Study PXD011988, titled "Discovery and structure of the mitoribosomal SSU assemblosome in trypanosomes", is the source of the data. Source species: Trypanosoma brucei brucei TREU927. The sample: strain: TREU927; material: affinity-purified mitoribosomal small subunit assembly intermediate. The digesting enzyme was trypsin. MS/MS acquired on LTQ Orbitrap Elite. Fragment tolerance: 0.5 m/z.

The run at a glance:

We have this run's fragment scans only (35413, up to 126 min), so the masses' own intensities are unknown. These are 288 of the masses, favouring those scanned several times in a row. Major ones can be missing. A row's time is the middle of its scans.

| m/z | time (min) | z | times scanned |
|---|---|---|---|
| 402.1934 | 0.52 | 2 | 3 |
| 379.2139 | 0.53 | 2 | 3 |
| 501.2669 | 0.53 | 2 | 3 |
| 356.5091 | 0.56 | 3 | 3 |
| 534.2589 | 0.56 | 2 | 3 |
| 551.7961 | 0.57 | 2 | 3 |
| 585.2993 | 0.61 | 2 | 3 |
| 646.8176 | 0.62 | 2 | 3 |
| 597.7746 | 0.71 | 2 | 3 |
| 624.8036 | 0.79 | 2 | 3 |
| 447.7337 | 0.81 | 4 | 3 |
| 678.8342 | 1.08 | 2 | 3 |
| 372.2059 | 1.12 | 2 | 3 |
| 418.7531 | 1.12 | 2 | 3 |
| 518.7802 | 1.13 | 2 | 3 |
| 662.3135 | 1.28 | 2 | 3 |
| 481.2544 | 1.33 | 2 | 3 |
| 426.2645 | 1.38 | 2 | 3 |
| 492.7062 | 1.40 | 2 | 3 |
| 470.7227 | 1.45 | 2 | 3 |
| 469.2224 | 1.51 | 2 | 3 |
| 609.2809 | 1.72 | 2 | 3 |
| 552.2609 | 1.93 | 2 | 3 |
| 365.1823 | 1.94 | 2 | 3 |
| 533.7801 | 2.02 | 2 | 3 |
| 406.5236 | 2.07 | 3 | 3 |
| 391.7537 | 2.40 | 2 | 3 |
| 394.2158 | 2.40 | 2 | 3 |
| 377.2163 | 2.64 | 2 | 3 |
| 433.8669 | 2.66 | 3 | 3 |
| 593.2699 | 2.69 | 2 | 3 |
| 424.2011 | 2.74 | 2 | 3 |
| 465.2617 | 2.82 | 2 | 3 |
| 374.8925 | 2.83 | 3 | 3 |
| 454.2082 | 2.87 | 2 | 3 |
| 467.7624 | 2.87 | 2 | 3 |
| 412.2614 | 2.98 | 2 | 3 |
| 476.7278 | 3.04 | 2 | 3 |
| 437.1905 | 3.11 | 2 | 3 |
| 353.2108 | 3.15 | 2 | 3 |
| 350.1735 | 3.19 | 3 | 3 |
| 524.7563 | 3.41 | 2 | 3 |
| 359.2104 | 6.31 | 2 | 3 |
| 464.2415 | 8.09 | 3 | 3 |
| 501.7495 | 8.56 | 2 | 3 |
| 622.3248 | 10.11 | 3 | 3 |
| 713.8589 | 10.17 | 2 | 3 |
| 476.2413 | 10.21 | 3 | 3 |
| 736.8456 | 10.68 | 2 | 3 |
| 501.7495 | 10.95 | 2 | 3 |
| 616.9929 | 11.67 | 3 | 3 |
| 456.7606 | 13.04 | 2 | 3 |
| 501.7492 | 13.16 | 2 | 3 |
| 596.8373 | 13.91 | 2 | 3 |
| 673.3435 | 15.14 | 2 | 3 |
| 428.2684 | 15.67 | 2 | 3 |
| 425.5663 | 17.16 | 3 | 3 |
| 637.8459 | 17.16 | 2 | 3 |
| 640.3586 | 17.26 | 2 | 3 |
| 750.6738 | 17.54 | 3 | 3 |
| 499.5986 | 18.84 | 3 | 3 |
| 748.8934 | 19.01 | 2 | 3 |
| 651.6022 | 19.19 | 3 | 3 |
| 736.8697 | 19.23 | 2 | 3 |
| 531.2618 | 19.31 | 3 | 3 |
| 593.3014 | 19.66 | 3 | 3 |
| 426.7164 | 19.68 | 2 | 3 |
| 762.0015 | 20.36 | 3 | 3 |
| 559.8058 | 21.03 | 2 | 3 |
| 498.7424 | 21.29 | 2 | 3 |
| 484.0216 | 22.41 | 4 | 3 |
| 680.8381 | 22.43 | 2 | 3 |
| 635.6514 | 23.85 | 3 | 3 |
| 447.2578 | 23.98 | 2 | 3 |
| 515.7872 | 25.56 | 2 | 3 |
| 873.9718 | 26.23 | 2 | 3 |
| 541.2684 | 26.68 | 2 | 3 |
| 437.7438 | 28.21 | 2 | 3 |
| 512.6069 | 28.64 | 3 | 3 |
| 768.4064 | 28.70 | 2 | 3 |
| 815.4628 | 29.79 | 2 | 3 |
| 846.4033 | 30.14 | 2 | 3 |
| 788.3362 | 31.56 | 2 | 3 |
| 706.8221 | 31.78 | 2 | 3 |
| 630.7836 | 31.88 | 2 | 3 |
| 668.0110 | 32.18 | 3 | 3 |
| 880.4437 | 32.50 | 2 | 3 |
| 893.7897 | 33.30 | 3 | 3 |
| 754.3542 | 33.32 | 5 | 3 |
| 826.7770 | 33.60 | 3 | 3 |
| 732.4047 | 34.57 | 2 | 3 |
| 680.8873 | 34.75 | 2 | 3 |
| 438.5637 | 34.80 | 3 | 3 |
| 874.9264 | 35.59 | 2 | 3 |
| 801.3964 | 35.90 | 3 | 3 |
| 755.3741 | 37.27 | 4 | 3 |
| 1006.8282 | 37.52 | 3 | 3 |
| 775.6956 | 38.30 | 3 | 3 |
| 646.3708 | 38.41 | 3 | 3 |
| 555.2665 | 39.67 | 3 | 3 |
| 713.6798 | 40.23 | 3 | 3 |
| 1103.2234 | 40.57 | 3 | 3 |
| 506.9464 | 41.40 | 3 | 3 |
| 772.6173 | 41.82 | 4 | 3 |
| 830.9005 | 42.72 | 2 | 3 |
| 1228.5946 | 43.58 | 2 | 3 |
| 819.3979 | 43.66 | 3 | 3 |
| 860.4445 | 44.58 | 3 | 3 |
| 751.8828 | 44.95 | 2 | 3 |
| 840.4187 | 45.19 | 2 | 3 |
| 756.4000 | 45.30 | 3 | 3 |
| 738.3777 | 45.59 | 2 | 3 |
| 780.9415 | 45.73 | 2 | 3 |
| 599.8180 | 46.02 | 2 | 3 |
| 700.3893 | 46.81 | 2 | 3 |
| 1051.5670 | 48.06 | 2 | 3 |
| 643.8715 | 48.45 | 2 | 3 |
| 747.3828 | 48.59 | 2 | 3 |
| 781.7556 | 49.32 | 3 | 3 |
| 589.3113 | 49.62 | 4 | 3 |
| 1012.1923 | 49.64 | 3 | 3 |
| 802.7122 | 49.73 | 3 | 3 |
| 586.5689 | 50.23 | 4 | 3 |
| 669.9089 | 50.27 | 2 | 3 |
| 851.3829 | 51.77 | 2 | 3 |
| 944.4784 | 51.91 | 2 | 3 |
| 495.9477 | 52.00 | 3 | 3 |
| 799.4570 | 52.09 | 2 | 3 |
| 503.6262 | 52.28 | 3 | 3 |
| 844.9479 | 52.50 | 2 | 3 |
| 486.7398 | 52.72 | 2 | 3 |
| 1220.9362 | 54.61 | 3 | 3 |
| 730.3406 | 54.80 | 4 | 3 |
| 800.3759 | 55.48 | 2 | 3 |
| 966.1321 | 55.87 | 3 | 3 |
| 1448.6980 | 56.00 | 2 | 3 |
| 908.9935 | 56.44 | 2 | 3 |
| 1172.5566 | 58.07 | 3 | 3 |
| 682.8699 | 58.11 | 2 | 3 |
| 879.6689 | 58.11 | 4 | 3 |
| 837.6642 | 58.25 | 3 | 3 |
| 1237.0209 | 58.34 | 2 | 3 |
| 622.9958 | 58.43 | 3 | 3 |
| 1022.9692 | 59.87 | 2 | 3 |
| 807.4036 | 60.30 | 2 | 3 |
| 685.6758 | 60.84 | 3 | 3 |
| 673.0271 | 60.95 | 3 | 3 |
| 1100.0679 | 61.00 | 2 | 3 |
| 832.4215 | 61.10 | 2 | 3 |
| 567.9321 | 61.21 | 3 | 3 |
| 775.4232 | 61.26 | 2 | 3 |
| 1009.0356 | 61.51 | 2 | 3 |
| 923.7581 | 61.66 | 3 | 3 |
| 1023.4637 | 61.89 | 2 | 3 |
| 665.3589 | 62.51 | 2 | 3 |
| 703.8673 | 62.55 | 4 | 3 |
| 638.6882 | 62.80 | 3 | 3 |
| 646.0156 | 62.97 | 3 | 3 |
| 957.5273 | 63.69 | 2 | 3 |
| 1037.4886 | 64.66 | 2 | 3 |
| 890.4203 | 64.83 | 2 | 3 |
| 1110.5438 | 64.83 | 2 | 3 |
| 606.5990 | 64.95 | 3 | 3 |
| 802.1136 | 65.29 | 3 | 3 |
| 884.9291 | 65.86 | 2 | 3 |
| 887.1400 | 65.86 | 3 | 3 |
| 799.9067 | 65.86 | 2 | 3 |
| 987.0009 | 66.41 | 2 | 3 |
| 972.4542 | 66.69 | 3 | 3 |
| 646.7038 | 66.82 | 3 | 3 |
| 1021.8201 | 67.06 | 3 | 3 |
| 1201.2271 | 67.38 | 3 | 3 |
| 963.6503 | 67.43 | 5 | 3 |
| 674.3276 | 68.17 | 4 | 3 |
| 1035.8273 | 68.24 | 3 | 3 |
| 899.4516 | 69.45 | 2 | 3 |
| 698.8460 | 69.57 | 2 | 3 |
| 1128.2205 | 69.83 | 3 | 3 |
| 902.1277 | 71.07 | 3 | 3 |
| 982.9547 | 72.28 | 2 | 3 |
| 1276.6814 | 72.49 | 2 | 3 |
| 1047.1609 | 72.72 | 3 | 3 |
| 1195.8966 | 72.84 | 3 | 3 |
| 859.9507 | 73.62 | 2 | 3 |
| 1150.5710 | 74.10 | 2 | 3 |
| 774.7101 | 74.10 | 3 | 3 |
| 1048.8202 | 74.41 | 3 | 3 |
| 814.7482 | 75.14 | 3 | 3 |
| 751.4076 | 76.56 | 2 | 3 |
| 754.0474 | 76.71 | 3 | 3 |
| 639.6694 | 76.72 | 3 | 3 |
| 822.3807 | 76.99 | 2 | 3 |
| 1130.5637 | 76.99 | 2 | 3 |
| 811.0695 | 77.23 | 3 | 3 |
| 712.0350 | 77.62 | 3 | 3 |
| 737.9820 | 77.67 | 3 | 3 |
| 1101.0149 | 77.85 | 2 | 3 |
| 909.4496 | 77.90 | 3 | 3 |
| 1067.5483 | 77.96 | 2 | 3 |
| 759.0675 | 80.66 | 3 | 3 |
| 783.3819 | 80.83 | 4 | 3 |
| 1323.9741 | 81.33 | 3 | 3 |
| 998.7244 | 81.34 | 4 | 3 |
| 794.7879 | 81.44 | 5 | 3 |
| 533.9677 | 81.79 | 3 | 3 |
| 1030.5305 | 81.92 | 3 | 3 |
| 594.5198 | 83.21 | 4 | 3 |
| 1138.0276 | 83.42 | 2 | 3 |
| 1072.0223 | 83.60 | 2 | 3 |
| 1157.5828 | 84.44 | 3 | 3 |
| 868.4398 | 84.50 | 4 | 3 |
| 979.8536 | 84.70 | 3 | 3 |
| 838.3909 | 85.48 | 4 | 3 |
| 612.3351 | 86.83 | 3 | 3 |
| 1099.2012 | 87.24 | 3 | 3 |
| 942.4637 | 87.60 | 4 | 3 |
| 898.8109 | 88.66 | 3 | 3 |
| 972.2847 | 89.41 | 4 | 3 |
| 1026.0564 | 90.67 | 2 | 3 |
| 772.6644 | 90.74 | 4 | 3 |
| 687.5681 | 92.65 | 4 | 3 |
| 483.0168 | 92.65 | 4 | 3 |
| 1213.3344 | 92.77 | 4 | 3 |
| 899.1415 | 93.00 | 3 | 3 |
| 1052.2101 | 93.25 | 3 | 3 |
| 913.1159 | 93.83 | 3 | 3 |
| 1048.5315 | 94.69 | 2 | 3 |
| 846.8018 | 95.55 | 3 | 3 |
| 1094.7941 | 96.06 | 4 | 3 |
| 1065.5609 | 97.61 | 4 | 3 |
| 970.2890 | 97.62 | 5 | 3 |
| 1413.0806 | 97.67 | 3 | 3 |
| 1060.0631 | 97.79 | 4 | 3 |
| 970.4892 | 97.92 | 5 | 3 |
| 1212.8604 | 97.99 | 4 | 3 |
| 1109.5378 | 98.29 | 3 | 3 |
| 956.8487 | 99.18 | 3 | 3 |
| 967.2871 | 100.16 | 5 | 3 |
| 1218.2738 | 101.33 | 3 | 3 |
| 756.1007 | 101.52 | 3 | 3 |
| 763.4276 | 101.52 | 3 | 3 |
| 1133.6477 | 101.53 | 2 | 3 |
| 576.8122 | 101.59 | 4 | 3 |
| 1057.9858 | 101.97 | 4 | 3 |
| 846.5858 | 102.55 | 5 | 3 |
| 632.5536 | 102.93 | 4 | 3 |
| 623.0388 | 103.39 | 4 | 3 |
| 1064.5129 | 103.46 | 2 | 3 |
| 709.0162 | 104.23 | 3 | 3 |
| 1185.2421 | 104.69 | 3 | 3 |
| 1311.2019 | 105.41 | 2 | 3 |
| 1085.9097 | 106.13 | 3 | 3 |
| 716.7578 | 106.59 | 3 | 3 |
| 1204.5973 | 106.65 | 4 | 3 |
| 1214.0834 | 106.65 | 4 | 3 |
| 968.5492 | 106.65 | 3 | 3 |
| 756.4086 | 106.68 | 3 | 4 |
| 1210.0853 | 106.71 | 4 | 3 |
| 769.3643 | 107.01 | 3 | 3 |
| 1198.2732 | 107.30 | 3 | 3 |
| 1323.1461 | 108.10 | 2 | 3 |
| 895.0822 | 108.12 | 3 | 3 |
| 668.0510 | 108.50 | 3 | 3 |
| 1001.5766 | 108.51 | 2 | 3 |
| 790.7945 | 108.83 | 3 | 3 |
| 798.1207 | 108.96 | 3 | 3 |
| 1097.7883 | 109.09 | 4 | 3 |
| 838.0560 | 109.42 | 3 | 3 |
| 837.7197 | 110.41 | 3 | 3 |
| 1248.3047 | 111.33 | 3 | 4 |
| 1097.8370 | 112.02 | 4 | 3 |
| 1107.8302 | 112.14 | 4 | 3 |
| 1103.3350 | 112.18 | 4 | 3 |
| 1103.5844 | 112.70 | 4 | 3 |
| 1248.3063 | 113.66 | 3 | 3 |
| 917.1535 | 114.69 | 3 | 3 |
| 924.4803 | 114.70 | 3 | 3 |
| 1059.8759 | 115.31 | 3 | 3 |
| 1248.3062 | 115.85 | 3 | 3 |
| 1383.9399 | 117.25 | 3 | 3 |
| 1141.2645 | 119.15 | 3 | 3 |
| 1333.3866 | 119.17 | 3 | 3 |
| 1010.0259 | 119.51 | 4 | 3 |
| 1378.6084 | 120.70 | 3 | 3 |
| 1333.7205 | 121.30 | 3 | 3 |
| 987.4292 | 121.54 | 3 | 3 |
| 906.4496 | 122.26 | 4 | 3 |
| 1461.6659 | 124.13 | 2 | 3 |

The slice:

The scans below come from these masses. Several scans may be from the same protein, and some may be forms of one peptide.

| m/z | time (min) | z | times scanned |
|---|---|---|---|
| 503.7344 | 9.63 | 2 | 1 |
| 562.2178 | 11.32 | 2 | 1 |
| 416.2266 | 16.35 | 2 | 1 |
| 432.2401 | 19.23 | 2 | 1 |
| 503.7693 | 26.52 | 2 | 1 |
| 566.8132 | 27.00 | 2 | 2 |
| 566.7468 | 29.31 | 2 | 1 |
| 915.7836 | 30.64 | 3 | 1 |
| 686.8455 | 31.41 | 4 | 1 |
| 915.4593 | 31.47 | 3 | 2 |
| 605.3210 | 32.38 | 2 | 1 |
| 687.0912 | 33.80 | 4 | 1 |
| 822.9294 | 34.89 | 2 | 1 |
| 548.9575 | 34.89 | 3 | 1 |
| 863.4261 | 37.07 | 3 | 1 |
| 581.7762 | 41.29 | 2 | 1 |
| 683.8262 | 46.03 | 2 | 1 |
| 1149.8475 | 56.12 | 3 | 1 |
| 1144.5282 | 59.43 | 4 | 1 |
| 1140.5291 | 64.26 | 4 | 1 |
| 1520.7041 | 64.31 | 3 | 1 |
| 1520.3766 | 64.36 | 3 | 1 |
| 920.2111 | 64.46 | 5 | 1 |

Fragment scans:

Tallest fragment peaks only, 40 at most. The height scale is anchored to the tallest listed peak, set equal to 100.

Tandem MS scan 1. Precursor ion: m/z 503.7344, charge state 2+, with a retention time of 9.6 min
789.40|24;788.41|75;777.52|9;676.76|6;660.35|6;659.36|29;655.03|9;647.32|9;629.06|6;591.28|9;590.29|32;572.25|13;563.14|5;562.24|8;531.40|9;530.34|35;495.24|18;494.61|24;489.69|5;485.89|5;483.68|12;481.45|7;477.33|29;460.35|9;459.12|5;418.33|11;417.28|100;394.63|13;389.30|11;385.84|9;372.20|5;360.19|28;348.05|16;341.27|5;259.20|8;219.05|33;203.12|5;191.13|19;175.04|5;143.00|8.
Peak labels:
y1	175.04
a2	191.13
b2	219.05
b3	348.05
y3	360.19
y7-H2O++	385.84
y7++	394.63
y4	417.28
y4 iso1	418.33
b4-H2O	459.12
y8++	460.35
b4	477.33
precursor-H2O++	494.61
y5	530.34
y5 iso1	531.40
a5	562.24
b5-H2O	572.25
b5	590.29
b5 iso1	591.28
b6	647.32
y6	659.36
y6 iso1	660.35
y7	788.41
y7 iso1	789.40
Hits:
1) SMEELGGQR, high

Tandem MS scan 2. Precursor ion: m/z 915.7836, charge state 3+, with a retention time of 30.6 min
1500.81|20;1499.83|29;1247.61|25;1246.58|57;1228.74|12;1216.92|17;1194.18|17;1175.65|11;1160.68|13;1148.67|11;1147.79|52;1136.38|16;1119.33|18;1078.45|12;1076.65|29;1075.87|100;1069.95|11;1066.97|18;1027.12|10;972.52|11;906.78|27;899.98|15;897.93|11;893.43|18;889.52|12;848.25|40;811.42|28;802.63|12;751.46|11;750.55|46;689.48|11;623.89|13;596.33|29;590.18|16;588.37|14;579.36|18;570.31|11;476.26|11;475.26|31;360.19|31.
Peak labels:
y3	360.19
y4	475.26
y4 iso1	476.26
b6-NH3 or b12-H2O++	579.36
b12++	588.37
y5	590.18
b6	596.33
b13++	623.89
y6	689.48
y13++	750.55
y7	802.63
y23+++	811.42
b9	889.52
b19++	972.52
y19++	1027.12
y20++	1075.87
b21++	1078.45
y21++	1119.33
b22++	1136.38
y22++	1147.79
y10	1160.68
b12	1175.65
b13	1246.58
b13 iso1	1247.61
y13	1499.83
y13 iso1	1500.81
Hits:
1) GEQHGSPPVSQAAPELTEQLVDN(+0.98)GKR, high

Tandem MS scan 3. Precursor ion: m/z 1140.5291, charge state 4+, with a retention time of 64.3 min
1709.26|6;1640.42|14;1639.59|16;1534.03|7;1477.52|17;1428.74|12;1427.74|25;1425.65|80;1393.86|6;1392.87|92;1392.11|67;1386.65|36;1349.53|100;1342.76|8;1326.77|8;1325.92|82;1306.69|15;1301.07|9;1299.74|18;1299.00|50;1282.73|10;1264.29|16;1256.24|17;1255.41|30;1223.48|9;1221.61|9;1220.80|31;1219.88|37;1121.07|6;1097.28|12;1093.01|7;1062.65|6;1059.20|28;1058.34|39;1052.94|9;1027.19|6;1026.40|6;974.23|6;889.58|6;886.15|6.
Peak labels:
y15++	886.15
b17++	889.58
b20-NH3++ or b20-H2O++	1052.94
y18++	1058.34
y20++	1219.88
b22++	1223.48
y21++	1255.41
b12	1282.73
y22++	1299.00
y23++ or y36+++	1392.11
b14-NH3	1477.52
y28++	1639.59
Hits:
1) TGQVEAGQC(+57.02)TLHPDIVAWSAYC(+57.02)PSC(+57.02)SWRPNMVPIAEEVSR, low

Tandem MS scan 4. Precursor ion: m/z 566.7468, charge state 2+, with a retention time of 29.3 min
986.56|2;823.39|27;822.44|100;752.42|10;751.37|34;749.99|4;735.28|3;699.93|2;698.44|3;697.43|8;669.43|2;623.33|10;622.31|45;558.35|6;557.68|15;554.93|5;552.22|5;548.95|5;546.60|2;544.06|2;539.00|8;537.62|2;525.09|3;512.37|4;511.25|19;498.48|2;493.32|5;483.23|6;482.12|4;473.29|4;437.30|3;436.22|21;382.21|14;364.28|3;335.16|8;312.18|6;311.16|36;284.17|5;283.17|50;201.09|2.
Peak labels:
a2	283.17
b2	311.16
y2	335.16
b3-H2O	364.28
b3	382.21
y3	436.22
y3 iso1	437.30
a4	483.23
b4	511.25
b4 iso1	512.37
precursor-H2O++	557.68
y4	622.31
y4 iso1	623.33
a5	669.43
b5	697.43
b5 iso1	698.44
y5	751.37
y5 iso1	752.42
y6	822.44
y6 iso1	823.39
Hits:
1) FYAEWTC(+57.02)R, high

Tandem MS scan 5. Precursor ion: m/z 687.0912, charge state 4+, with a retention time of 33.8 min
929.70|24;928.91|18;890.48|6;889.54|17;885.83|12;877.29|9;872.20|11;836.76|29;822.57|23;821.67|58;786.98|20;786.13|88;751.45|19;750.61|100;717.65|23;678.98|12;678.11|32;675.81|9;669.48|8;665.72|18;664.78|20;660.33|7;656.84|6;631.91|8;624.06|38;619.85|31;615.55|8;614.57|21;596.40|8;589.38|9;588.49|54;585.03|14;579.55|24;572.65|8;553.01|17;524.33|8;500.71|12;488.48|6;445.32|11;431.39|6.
Peak labels:
b9++	445.32
b11++	553.01
b12++	588.49
b6	596.40
y17+++	619.85
b13++	624.06
y20+++	717.65
y13++	750.61
y14++	786.13
y15++	821.67
y16++	885.83
b9	889.54
b9 iso1	890.48
y17++	928.91
Hits:
1) GEQHGSPPVSQAAPELTEQLVDN(+0.98)GKR, low
2) GEQHGSPPVSQAAPELTEQ(+0.98)LVDNGKR, very low
These differ only in where the modification sits.

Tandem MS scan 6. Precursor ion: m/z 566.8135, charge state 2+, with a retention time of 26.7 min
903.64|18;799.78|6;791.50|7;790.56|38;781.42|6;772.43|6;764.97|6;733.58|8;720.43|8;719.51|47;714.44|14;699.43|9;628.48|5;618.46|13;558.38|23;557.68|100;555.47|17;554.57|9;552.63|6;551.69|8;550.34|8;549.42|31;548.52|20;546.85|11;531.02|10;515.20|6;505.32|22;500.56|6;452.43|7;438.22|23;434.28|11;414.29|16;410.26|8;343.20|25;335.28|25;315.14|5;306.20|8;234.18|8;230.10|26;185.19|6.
Peak labels:
b2	230.10
y2	234.18
a3	315.14
y3	335.28
b3	343.20
b4	414.29
y4	434.28
y9++	452.43
y5	505.32
b5	515.20
precursor-H2O++	557.68
y6	618.46
b6	628.48
b7	699.43
y7	719.51
y7 iso1	720.43
y8-H2O	772.43
b8-NH3	781.42
y8	790.56
y8 iso1	791.50
y9	903.64
Hits:
1) DNLATLAVTSK, high

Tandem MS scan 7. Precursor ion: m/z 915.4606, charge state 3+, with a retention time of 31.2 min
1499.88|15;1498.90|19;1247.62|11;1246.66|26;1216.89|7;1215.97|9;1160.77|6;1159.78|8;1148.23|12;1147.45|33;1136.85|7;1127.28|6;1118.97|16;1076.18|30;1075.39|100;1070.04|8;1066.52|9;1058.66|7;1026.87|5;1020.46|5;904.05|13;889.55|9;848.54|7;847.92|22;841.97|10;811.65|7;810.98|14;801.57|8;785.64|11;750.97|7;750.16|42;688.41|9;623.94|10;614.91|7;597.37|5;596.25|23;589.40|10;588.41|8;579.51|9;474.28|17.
Relative to scan 2, the neutral mass is about 0.97 Da lighter. Shared peaks include that scan's b13, b13++, y13++, y19++, y20++, y21++, y22++ and y23+++.
Peak labels:
y4	474.28
b12++	588.41
y5	589.40
b6	596.25
b6 iso1	597.37
b13-H2O++	614.91
b13++	623.94
y6	688.41
y13++	750.16
y14++	785.64
y7	801.57
y23+++	810.98
b9	889.55
y19++	1026.87
y9	1058.66
y20-H2O++ or y20-NH3++	1066.52
y20++	1075.39
y21++	1118.97
b22-H2O++	1127.28
y22++	1147.45
y10	1159.78
y10 iso1	1160.77
y23++	1215.97
b13	1246.66
b13 iso1	1247.62
y13	1498.90
y13 iso1	1499.88
Hits:
1) GEQHGSPPVSQAAPELTEQLVDNGKR, high

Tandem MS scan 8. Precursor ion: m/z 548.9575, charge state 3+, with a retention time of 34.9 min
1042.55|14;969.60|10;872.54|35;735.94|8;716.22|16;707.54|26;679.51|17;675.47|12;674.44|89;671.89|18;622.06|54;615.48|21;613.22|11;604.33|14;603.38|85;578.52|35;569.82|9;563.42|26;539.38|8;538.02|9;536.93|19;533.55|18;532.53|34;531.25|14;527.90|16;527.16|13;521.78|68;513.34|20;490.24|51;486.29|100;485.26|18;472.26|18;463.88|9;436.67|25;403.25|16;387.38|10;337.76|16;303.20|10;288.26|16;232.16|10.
Peak labels:
y2	288.26
y6++	337.76
y7++ or b3	387.38
y3	403.25
b7++	436.67
y4-H2O	472.26
b8++	486.29
y4	490.24
b9++	521.78
b10++	578.52
y5	603.38
y5 iso1	604.33
b11++	622.06
y6	674.44
y6 iso1	675.47
b12++	679.51
b13++ or y13-H2O++	735.94
b7	872.54
b9	1042.55
Hits:
1) RTEEELNVALSDIR, high

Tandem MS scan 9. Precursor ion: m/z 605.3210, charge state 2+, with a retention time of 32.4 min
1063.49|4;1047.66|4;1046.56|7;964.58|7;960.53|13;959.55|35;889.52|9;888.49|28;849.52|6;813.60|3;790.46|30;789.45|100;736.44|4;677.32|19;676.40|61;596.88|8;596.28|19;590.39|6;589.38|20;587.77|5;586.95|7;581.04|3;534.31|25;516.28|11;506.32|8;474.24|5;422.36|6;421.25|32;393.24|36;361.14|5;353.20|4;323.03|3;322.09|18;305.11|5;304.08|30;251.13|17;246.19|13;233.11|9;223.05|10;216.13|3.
Peak labels:
a2	223.05
b2-H2O	233.11
y2	246.19
b2	251.13
b3-H2O	304.08
b3	322.09
y3	361.14
a4	393.24
b4	421.25
b4 iso1	422.36
y4	474.24
a5	506.32
b5-H2O	516.28
b5	534.31
y5	589.38
y5 iso1	590.39
precursor-H2O++	596.28
y6	676.40
y6 iso1	677.32
b7	736.44
y7	789.45
y7 iso1	790.46
b8	849.52
y8	888.49
y8 iso1	889.52
y9	959.55
y9 iso1	960.53
b9	964.58
y10	1046.56
y10 iso1	1047.66
b10	1063.49
Hits:
1) YSAVISDIDVK, high

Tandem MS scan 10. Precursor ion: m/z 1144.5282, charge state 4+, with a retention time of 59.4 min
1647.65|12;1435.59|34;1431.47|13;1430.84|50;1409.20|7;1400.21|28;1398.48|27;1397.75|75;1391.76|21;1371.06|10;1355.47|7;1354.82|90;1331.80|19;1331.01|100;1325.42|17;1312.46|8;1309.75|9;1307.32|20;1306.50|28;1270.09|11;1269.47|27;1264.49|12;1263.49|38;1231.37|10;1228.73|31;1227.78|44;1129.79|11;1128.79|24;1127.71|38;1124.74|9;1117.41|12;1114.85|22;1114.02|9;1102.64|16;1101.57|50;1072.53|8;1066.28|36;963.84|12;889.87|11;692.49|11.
Peak labels:
b17++	889.87
y27+++ or y18++	1066.28
y20++	1227.78
y21++	1263.49
y34+++	1331.01
y36+++	1397.75
y24++	1435.59
y28++	1647.65
Hits:
1) TGQVEAGQC(+57.02)TLHPDIVAWSAYC(+57.02)PSC(+57.02)SWRPNM(+15.99)VPIAEEVSR, low

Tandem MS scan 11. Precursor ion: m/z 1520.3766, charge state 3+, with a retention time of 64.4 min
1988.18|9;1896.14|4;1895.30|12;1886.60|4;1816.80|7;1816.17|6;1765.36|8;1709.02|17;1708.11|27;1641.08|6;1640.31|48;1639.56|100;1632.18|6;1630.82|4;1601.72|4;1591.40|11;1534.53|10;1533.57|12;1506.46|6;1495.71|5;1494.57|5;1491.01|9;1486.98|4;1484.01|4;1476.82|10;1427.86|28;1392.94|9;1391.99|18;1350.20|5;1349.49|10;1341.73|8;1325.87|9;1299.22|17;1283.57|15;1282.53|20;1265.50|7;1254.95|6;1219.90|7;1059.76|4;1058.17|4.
Peak labels:
y18++	1058.17
y20++	1219.90
y21++	1254.95
b12-NH3	1265.50
b12	1282.53
b12 iso1	1283.57
y12	1341.73
y23++ or y36+++	1391.99
y25++	1476.82
y39+++	1486.98
b14	1494.57
b14 iso1	1495.71
y26++	1533.57
y28++	1639.56
y29++	1708.11
y32++	1895.30
Hits:
1) TGQVEAGQC(+57.02)TLHPDIVAWSAYC(+57.02)PSC(+57.02)SWRPNMVPIAEEVSR, fairly high

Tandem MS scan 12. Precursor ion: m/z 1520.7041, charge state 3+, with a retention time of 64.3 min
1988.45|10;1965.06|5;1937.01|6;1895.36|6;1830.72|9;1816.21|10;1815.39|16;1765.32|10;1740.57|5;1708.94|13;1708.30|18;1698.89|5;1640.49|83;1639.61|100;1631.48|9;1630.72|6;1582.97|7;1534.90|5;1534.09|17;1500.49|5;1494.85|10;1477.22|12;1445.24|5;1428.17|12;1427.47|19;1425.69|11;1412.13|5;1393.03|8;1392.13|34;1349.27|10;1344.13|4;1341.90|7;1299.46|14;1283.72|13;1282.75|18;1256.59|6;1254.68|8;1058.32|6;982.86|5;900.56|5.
Peak labels:
y8	900.56
a12	1254.68
b12	1282.75
b12 iso1	1283.72
y22++	1299.46
y35+++	1349.27
y23++	1392.13
y37+++	1425.69
y24++	1427.47
y25++	1477.22
b14	1494.85
y26++	1534.09
y28-H2O++	1630.72
y28++	1639.61
y29++	1708.30
y30++	1765.32
y31++	1815.39
b32++	1830.72
y32++	1895.36
Hits:
1) TGQVEAGQC(+57.02)TLHPDIVAWSAYC(+57.02)PSC(+57.02)SWRPN(+0.98)MVPIAEEVSR, very low

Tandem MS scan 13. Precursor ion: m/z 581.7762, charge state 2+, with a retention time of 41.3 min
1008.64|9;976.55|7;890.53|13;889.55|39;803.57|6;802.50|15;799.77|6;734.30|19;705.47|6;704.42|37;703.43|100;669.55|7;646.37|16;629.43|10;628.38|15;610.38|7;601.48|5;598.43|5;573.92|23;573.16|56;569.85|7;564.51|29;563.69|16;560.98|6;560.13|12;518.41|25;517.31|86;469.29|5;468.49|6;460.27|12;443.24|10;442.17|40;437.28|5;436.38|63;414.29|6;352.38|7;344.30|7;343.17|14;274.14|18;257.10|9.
Peak labels:
b2	274.14
b3-H2O	343.17
y5++	352.38
y7-H2O++	436.38
b4-H2O	442.17
b4-H2O iso1	443.24
b4	460.27
y4	517.31
y4 iso1	518.41
precursor-H2O++	573.16
b5-H2O	628.38
b5	646.37
y5	703.43
y5 iso1	704.42
y6	802.50
y6 iso1	803.57
y7	889.55
y7 iso1	890.53
y8	976.55
Hits:
1) WSSVWPNMR, high

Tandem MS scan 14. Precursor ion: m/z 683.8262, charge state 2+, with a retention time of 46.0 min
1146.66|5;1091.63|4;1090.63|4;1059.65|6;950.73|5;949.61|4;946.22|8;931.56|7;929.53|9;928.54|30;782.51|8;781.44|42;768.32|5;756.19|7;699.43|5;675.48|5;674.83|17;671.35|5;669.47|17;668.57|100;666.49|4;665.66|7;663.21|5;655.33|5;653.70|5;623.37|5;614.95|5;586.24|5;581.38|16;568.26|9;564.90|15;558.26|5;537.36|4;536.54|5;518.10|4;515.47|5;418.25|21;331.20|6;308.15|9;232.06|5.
Peak labels:
y2	232.06
b3	308.15
y3	331.20
y4	418.25
a5	558.26
y10-H2O++	564.90
b5-H2O	568.26
y5	581.38
b5	586.24
y6	668.57
y6 iso1	669.47
a6	671.35
precursor-H2O++	674.83
b6	699.43
b7-H2O	768.32
y7	781.44
y7 iso1	782.51
y8	928.54
y8 iso1	929.53
b8-H2O	931.56
y9	1059.65
y10	1146.66
Hits:
1) YGSMFLSYSVGR, high

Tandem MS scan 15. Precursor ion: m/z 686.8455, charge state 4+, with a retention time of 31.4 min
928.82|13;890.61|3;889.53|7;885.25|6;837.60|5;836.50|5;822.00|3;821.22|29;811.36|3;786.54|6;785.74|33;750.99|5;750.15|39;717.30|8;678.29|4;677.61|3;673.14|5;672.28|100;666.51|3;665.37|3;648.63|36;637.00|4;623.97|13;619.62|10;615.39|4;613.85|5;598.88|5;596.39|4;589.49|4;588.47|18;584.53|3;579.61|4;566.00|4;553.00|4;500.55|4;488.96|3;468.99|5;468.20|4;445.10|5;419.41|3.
Same neutral mass as scan 7, in a different charge state and at about the same time. Recurring here: scan 7's b6, b9, b12++, b13++, y13++ and y14++.
Peak labels:
b12++	588.47
b6	596.39
y17+++	619.62
b13++	623.97
b14++	672.28
y13++	750.15
y14++	785.74
y15++	821.22
b9	889.53
b9 iso1	890.61
y17++	928.82
Hits:
1) GEQHGSPPVSQAAPELTEQLVDNGKR, fairly high

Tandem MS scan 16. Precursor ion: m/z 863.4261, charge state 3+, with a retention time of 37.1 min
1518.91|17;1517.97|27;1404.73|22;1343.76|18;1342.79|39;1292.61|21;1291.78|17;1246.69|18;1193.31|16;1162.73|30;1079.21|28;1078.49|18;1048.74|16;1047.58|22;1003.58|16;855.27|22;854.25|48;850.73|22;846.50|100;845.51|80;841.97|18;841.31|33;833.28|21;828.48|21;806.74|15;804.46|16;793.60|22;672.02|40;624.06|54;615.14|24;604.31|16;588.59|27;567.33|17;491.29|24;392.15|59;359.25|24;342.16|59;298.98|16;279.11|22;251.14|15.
Compared with scan 15, the neutral mass is about 156.10 Da lighter. The peaks in common include scan 15's b12++ and b13++. Shifted by that mass, divided by the ion's charge: scan 15's y13++ to 672.02 (y12++ here), y17++ to 850.73 (y16++ here).
Peak labels:
b6++	298.98
b5-H2O	491.29
b12++	588.59
b13-H2O++ or b13-NH3++	615.14
b13++	624.06
y12++	672.02
b16++	793.60
y15++	806.74
y16++	850.73
y9	1003.58
b21++	1078.49
b23++	1193.31
b13	1246.69
y12	1342.79
Hits:
1) GEQHGSPPVSQAAPELTEQLVDNGK, fairly high

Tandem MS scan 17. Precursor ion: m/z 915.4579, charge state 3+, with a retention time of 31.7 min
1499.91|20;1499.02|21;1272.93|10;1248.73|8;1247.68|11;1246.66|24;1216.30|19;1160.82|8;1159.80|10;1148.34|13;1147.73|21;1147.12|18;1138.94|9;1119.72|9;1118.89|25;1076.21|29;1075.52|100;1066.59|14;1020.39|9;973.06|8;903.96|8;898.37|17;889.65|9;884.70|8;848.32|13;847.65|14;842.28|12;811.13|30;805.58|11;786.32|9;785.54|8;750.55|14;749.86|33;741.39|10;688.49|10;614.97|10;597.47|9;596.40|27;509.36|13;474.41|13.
Same neutral mass as scan 15, in a different charge state and at about the same time. Recurring here: that scan's b6, b9, y13++ and y14++.
Peak labels:
y4	474.41
b5	509.36
b6	596.40
b6 iso1	597.47
b13-H2O++	614.97
y6	688.49
y13++	749.86
y14++	785.54
y23+++	811.13
b9	889.65
y20++	1075.52
y21++	1118.89
y22++	1147.12
y10	1159.80
y10 iso1	1160.82
b13	1246.66
b13 iso1	1247.68
y11	1272.93
y13	1499.02
y13 iso1	1499.91
Hits:
1) GEQHGSPPVSQAAPELTEQLVDNGKR, fairly high

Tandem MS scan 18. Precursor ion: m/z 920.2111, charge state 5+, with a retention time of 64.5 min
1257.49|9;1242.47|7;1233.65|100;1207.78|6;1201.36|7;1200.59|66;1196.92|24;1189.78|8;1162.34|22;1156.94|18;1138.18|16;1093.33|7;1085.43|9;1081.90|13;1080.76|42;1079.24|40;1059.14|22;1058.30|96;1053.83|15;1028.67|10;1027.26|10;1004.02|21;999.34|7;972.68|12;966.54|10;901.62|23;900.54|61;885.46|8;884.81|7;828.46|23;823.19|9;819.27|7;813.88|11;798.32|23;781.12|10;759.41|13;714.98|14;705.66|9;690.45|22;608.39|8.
Peak labels:
y6 or b13++	690.45
y8	900.54
y8 iso1	901.62
y9	999.34
y18++	1058.30
b20++	1080.76
y19++	1138.18
b21++	1162.34
b31+++	1200.59
b22++	1242.47
Hits:
1) TGQVEAGQC(+57.02)TLHPDIVAWSAYC(+57.02)PSC(+57.02)SWRPNMVPIAEEVSR plus a calcium ion in place of two protons (+37.947 Da), site not determined, low

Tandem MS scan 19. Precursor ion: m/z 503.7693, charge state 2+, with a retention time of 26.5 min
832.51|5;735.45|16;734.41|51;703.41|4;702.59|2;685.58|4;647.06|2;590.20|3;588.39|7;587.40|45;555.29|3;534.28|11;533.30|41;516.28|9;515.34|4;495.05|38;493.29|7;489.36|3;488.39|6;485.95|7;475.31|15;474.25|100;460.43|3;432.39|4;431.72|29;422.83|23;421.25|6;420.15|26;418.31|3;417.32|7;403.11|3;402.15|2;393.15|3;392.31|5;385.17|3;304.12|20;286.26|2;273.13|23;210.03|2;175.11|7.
Peak labels:
y1	175.11
b3	273.13
y2	304.12
b4-H2O	402.15
b4-NH3	403.11
y3	417.32
y3 iso1	418.31
b4	420.15
b4 iso1	421.25
y7-H2O++	422.83
y7++	431.72
y8++	460.43
y4	474.25
y4 iso1	475.31
precursor-H2O++	495.05
b5-H2O	515.34
b5-NH3	516.28
b5	533.30
b5 iso1	534.28
y5	587.40
y5 iso1	588.39
b6	590.20
b7	703.41
y6	734.41
y6 iso1	735.45
b8	832.51
Hits:
1) SGQFLGLER, high

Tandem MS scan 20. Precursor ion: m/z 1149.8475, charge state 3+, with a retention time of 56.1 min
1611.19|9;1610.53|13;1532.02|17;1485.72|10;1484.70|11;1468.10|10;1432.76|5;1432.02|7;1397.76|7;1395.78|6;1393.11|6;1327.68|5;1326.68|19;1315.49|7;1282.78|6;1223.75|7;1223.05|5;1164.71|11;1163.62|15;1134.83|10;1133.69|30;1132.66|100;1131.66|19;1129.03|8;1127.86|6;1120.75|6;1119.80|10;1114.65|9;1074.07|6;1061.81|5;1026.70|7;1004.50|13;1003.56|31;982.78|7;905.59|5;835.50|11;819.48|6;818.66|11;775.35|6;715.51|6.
Peak labels:
b18++	982.78
y8	1003.56
y8 iso1	1004.50
b20++	1061.81
y9	1163.62
y9 iso1	1164.71
b22++	1223.05
b12	1282.78
b24++	1315.49
y10	1326.68
y10 iso1	1327.68
y11	1397.76
y24++	1432.02
y12	1484.70
y12 iso1	1485.72
y26++ or b27++	1532.02
Hits:
1) TGQVEAGQC(+57.02)TLHPDIVAWSAYC(+57.02)PSC(+57.02)SWRPN, fairly high

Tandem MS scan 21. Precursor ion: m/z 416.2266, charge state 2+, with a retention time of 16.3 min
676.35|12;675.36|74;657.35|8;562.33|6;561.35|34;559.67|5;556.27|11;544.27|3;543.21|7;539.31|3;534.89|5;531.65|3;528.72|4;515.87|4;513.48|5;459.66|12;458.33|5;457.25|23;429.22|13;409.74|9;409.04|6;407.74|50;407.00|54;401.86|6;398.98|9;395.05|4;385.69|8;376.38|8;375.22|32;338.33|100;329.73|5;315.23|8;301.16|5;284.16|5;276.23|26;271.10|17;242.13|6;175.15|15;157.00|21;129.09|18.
Peak labels:
a2	129.09
y1	175.15
b3	271.10
y2	276.23
y5++	338.33
y3	375.22
y3 iso1	376.38
precursor-H2O++	407.00
a4	429.22
b4	457.25
b4 iso1	458.33
b5-NH3	539.31
b5	556.27
y4	561.35
y4 iso1	562.33
b6	657.35
y5	675.36
y5 iso1	676.35
Hits:
1) GVNWVTR, high

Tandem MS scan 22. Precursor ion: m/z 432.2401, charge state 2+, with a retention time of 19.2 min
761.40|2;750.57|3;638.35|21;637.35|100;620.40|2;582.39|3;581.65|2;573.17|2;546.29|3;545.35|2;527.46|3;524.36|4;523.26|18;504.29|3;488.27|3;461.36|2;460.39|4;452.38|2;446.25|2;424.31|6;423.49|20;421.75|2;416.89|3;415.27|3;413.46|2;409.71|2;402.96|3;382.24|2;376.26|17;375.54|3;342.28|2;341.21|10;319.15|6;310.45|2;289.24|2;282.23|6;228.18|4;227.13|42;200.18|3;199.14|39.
Peak labels:
a2	199.14
b2	227.13
y5++	319.15
b3	341.21
y3	376.26
precursor-H2O++	423.49
b4	488.27
y4	523.26
y4 iso1	524.36
y5	637.35
y5 iso1	638.35
Hits:
1) LLNFSNR, high

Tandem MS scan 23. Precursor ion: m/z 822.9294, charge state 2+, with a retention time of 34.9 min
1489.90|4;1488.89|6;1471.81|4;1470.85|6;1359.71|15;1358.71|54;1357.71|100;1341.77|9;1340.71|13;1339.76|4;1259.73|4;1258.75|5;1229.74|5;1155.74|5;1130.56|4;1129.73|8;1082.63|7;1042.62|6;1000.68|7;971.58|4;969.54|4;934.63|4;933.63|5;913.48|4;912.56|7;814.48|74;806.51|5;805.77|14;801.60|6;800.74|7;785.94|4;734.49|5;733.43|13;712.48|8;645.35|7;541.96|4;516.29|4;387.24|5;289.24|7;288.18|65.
Peak labels:
y2	288.18
b4	516.29
b5	645.35
b8	971.58
y9	1000.68
b9	1042.62
y10	1129.73
y10 iso1	1130.56
b10	1155.74
y11	1258.75
y11 iso1	1259.73
b12-H2O	1339.76
b12-NH3	1340.71
b12-NH3 iso1	1341.77
b12	1357.71
b12 iso1	1358.71
y13	1488.89
y13 iso1	1489.90
Hits:
1) RTEEELNVALSDIR, high

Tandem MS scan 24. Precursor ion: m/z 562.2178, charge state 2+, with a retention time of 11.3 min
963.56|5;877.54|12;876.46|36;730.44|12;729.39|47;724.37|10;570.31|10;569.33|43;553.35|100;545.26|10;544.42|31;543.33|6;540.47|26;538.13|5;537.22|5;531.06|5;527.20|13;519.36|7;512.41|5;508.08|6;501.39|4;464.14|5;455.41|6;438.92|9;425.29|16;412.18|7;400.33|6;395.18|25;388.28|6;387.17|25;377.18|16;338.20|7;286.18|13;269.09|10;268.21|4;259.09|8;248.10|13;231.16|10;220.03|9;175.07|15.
Peak labels:
y1	175.07
a2	220.03
b2	248.10
y2	338.20
b3-H2O	377.18
b3	395.18
y3	425.29
y7++	438.92
y4	512.41
a4	527.20
b4-H2O	537.22
precursor-H2O++	553.35
y5	569.33
y5 iso1	570.31
y6	729.39
y6 iso1	730.44
y7	876.46
y7 iso1	877.54
y8	963.56
Hits:
1) C(+57.02)SFC(+57.02)GSSYR, high

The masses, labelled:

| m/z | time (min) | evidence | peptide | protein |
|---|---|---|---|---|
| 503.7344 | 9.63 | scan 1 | SMEELGGQR | Treble clef zinc finger domain-containing protein (Q388L7) |
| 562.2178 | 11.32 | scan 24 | C(+57.02)SFC(+57.02)GSSYR | Treble clef zinc finger domain-containing protein (Q388L7) |
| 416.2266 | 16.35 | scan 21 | GVNWVTR | Treble clef zinc finger domain-containing protein (Q388L7) |
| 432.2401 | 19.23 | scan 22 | LLNFSNR | Treble clef zinc finger domain-containing protein (Q388L7) |
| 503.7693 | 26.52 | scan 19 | SGQFLGLER | Treble clef zinc finger domain-containing protein (Q388L7) |
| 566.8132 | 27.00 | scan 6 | DNLATLAVTSK | Treble clef zinc finger domain-containing protein (Q388L7) |
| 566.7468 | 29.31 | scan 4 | FYAEWTC(+57.02)R | Treble clef zinc finger domain-containing protein (Q388L7) |
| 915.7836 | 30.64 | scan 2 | GEQHGSPPVSQAAPELTEQLVDN(+0.98)GKR | Treble clef zinc finger domain-containing protein (Q388L7) |
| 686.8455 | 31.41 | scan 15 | GEQHGSPPVSQAAPELTEQLVDNGKR | Treble clef zinc finger domain-containing protein (Q388L7) |
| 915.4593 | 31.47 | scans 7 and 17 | GEQHGSPPVSQAAPELTEQLVDNGKR | Treble clef zinc finger domain-containing protein (Q388L7) |
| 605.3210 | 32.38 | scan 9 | YSAVISDIDVK | Treble clef zinc finger domain-containing protein (Q388L7) |
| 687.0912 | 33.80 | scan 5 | GEQHGSPPVSQAAPELTEQLVDN(+0.98)GKR (only a guess) | Treble clef zinc finger domain-containing protein (Q388L7), if the peptide is right |
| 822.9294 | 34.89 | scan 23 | RTEEELNVALSDIR | Treble clef zinc finger domain-containing protein (Q388L7) |
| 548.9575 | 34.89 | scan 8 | RTEEELNVALSDIR | Treble clef zinc finger domain-containing protein (Q388L7) |
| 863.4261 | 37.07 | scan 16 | GEQHGSPPVSQAAPELTEQLVDNGK | Treble clef zinc finger domain-containing protein (Q388L7) |
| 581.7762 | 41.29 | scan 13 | WSSVWPNMR | Treble clef zinc finger domain-containing protein (Q388L7) |
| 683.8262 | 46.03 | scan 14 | YGSMFLSYSVGR | Treble clef zinc finger domain-containing protein (Q388L7) |
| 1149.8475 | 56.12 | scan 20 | TGQVEAGQC(+57.02)TLHPDIVAWSAYC(+57.02)PSC(+57.02)SWRPN | Treble clef zinc finger domain-containing protein (Q388L7) |
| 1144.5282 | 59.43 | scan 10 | TGQVEAGQC(+57.02)TLHPDIVAWSAYC(+57.02)PSC(+57.02)SWRPNM(+15.99)VPIAEEVSR (uncertain) | Treble clef zinc finger domain-containing protein (Q388L7), if the peptide is right |
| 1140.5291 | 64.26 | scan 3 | TGQVEAGQC(+57.02)TLHPDIVAWSAYC(+57.02)PSC(+57.02)SWRPNMVPIAEEVSR (uncertain) | Treble clef zinc finger domain-containing protein (Q388L7), if the peptide is right |
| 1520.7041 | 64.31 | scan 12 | TGQVEAGQC(+57.02)TLHPDIVAWSAYC(+57.02)PSC(+57.02)SWRPN(+0.98)MVPIAEEVSR (only a guess) | Treble clef zinc finger domain-containing protein (Q388L7), if the peptide is right |
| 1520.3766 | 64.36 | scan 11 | TGQVEAGQC(+57.02)TLHPDIVAWSAYC(+57.02)PSC(+57.02)SWRPNMVPIAEEVSR | Treble clef zinc finger domain-containing protein (Q388L7) |
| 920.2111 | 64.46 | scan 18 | TGQVEAGQC(+57.02)TLHPDIVAWSAYC(+57.02)PSC(+57.02)SWRPNMVPIAEEVSR with a calcium ion in place of two protons (+37.947 Da); the site is not settled (only a guess) | Treble clef zinc finger domain-containing protein (Q388L7), if the peptide is right |

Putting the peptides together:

- Scans 1, 2, 4, 6, 7, 8, 9, 11, 13, 14, 15, 16, 17, 19, 20, 21, 22, 23 and 24: 15 peptides of Treble clef zinc finger domain-containing protein (Tb10.61.3110, Q388L7). These scans cover residues 19-39, 45-51, 56-87, 98-106, 132-176 and 190-247 of its 261 residues. Scans 3, 5, 10, 12 and 18 may belong here too.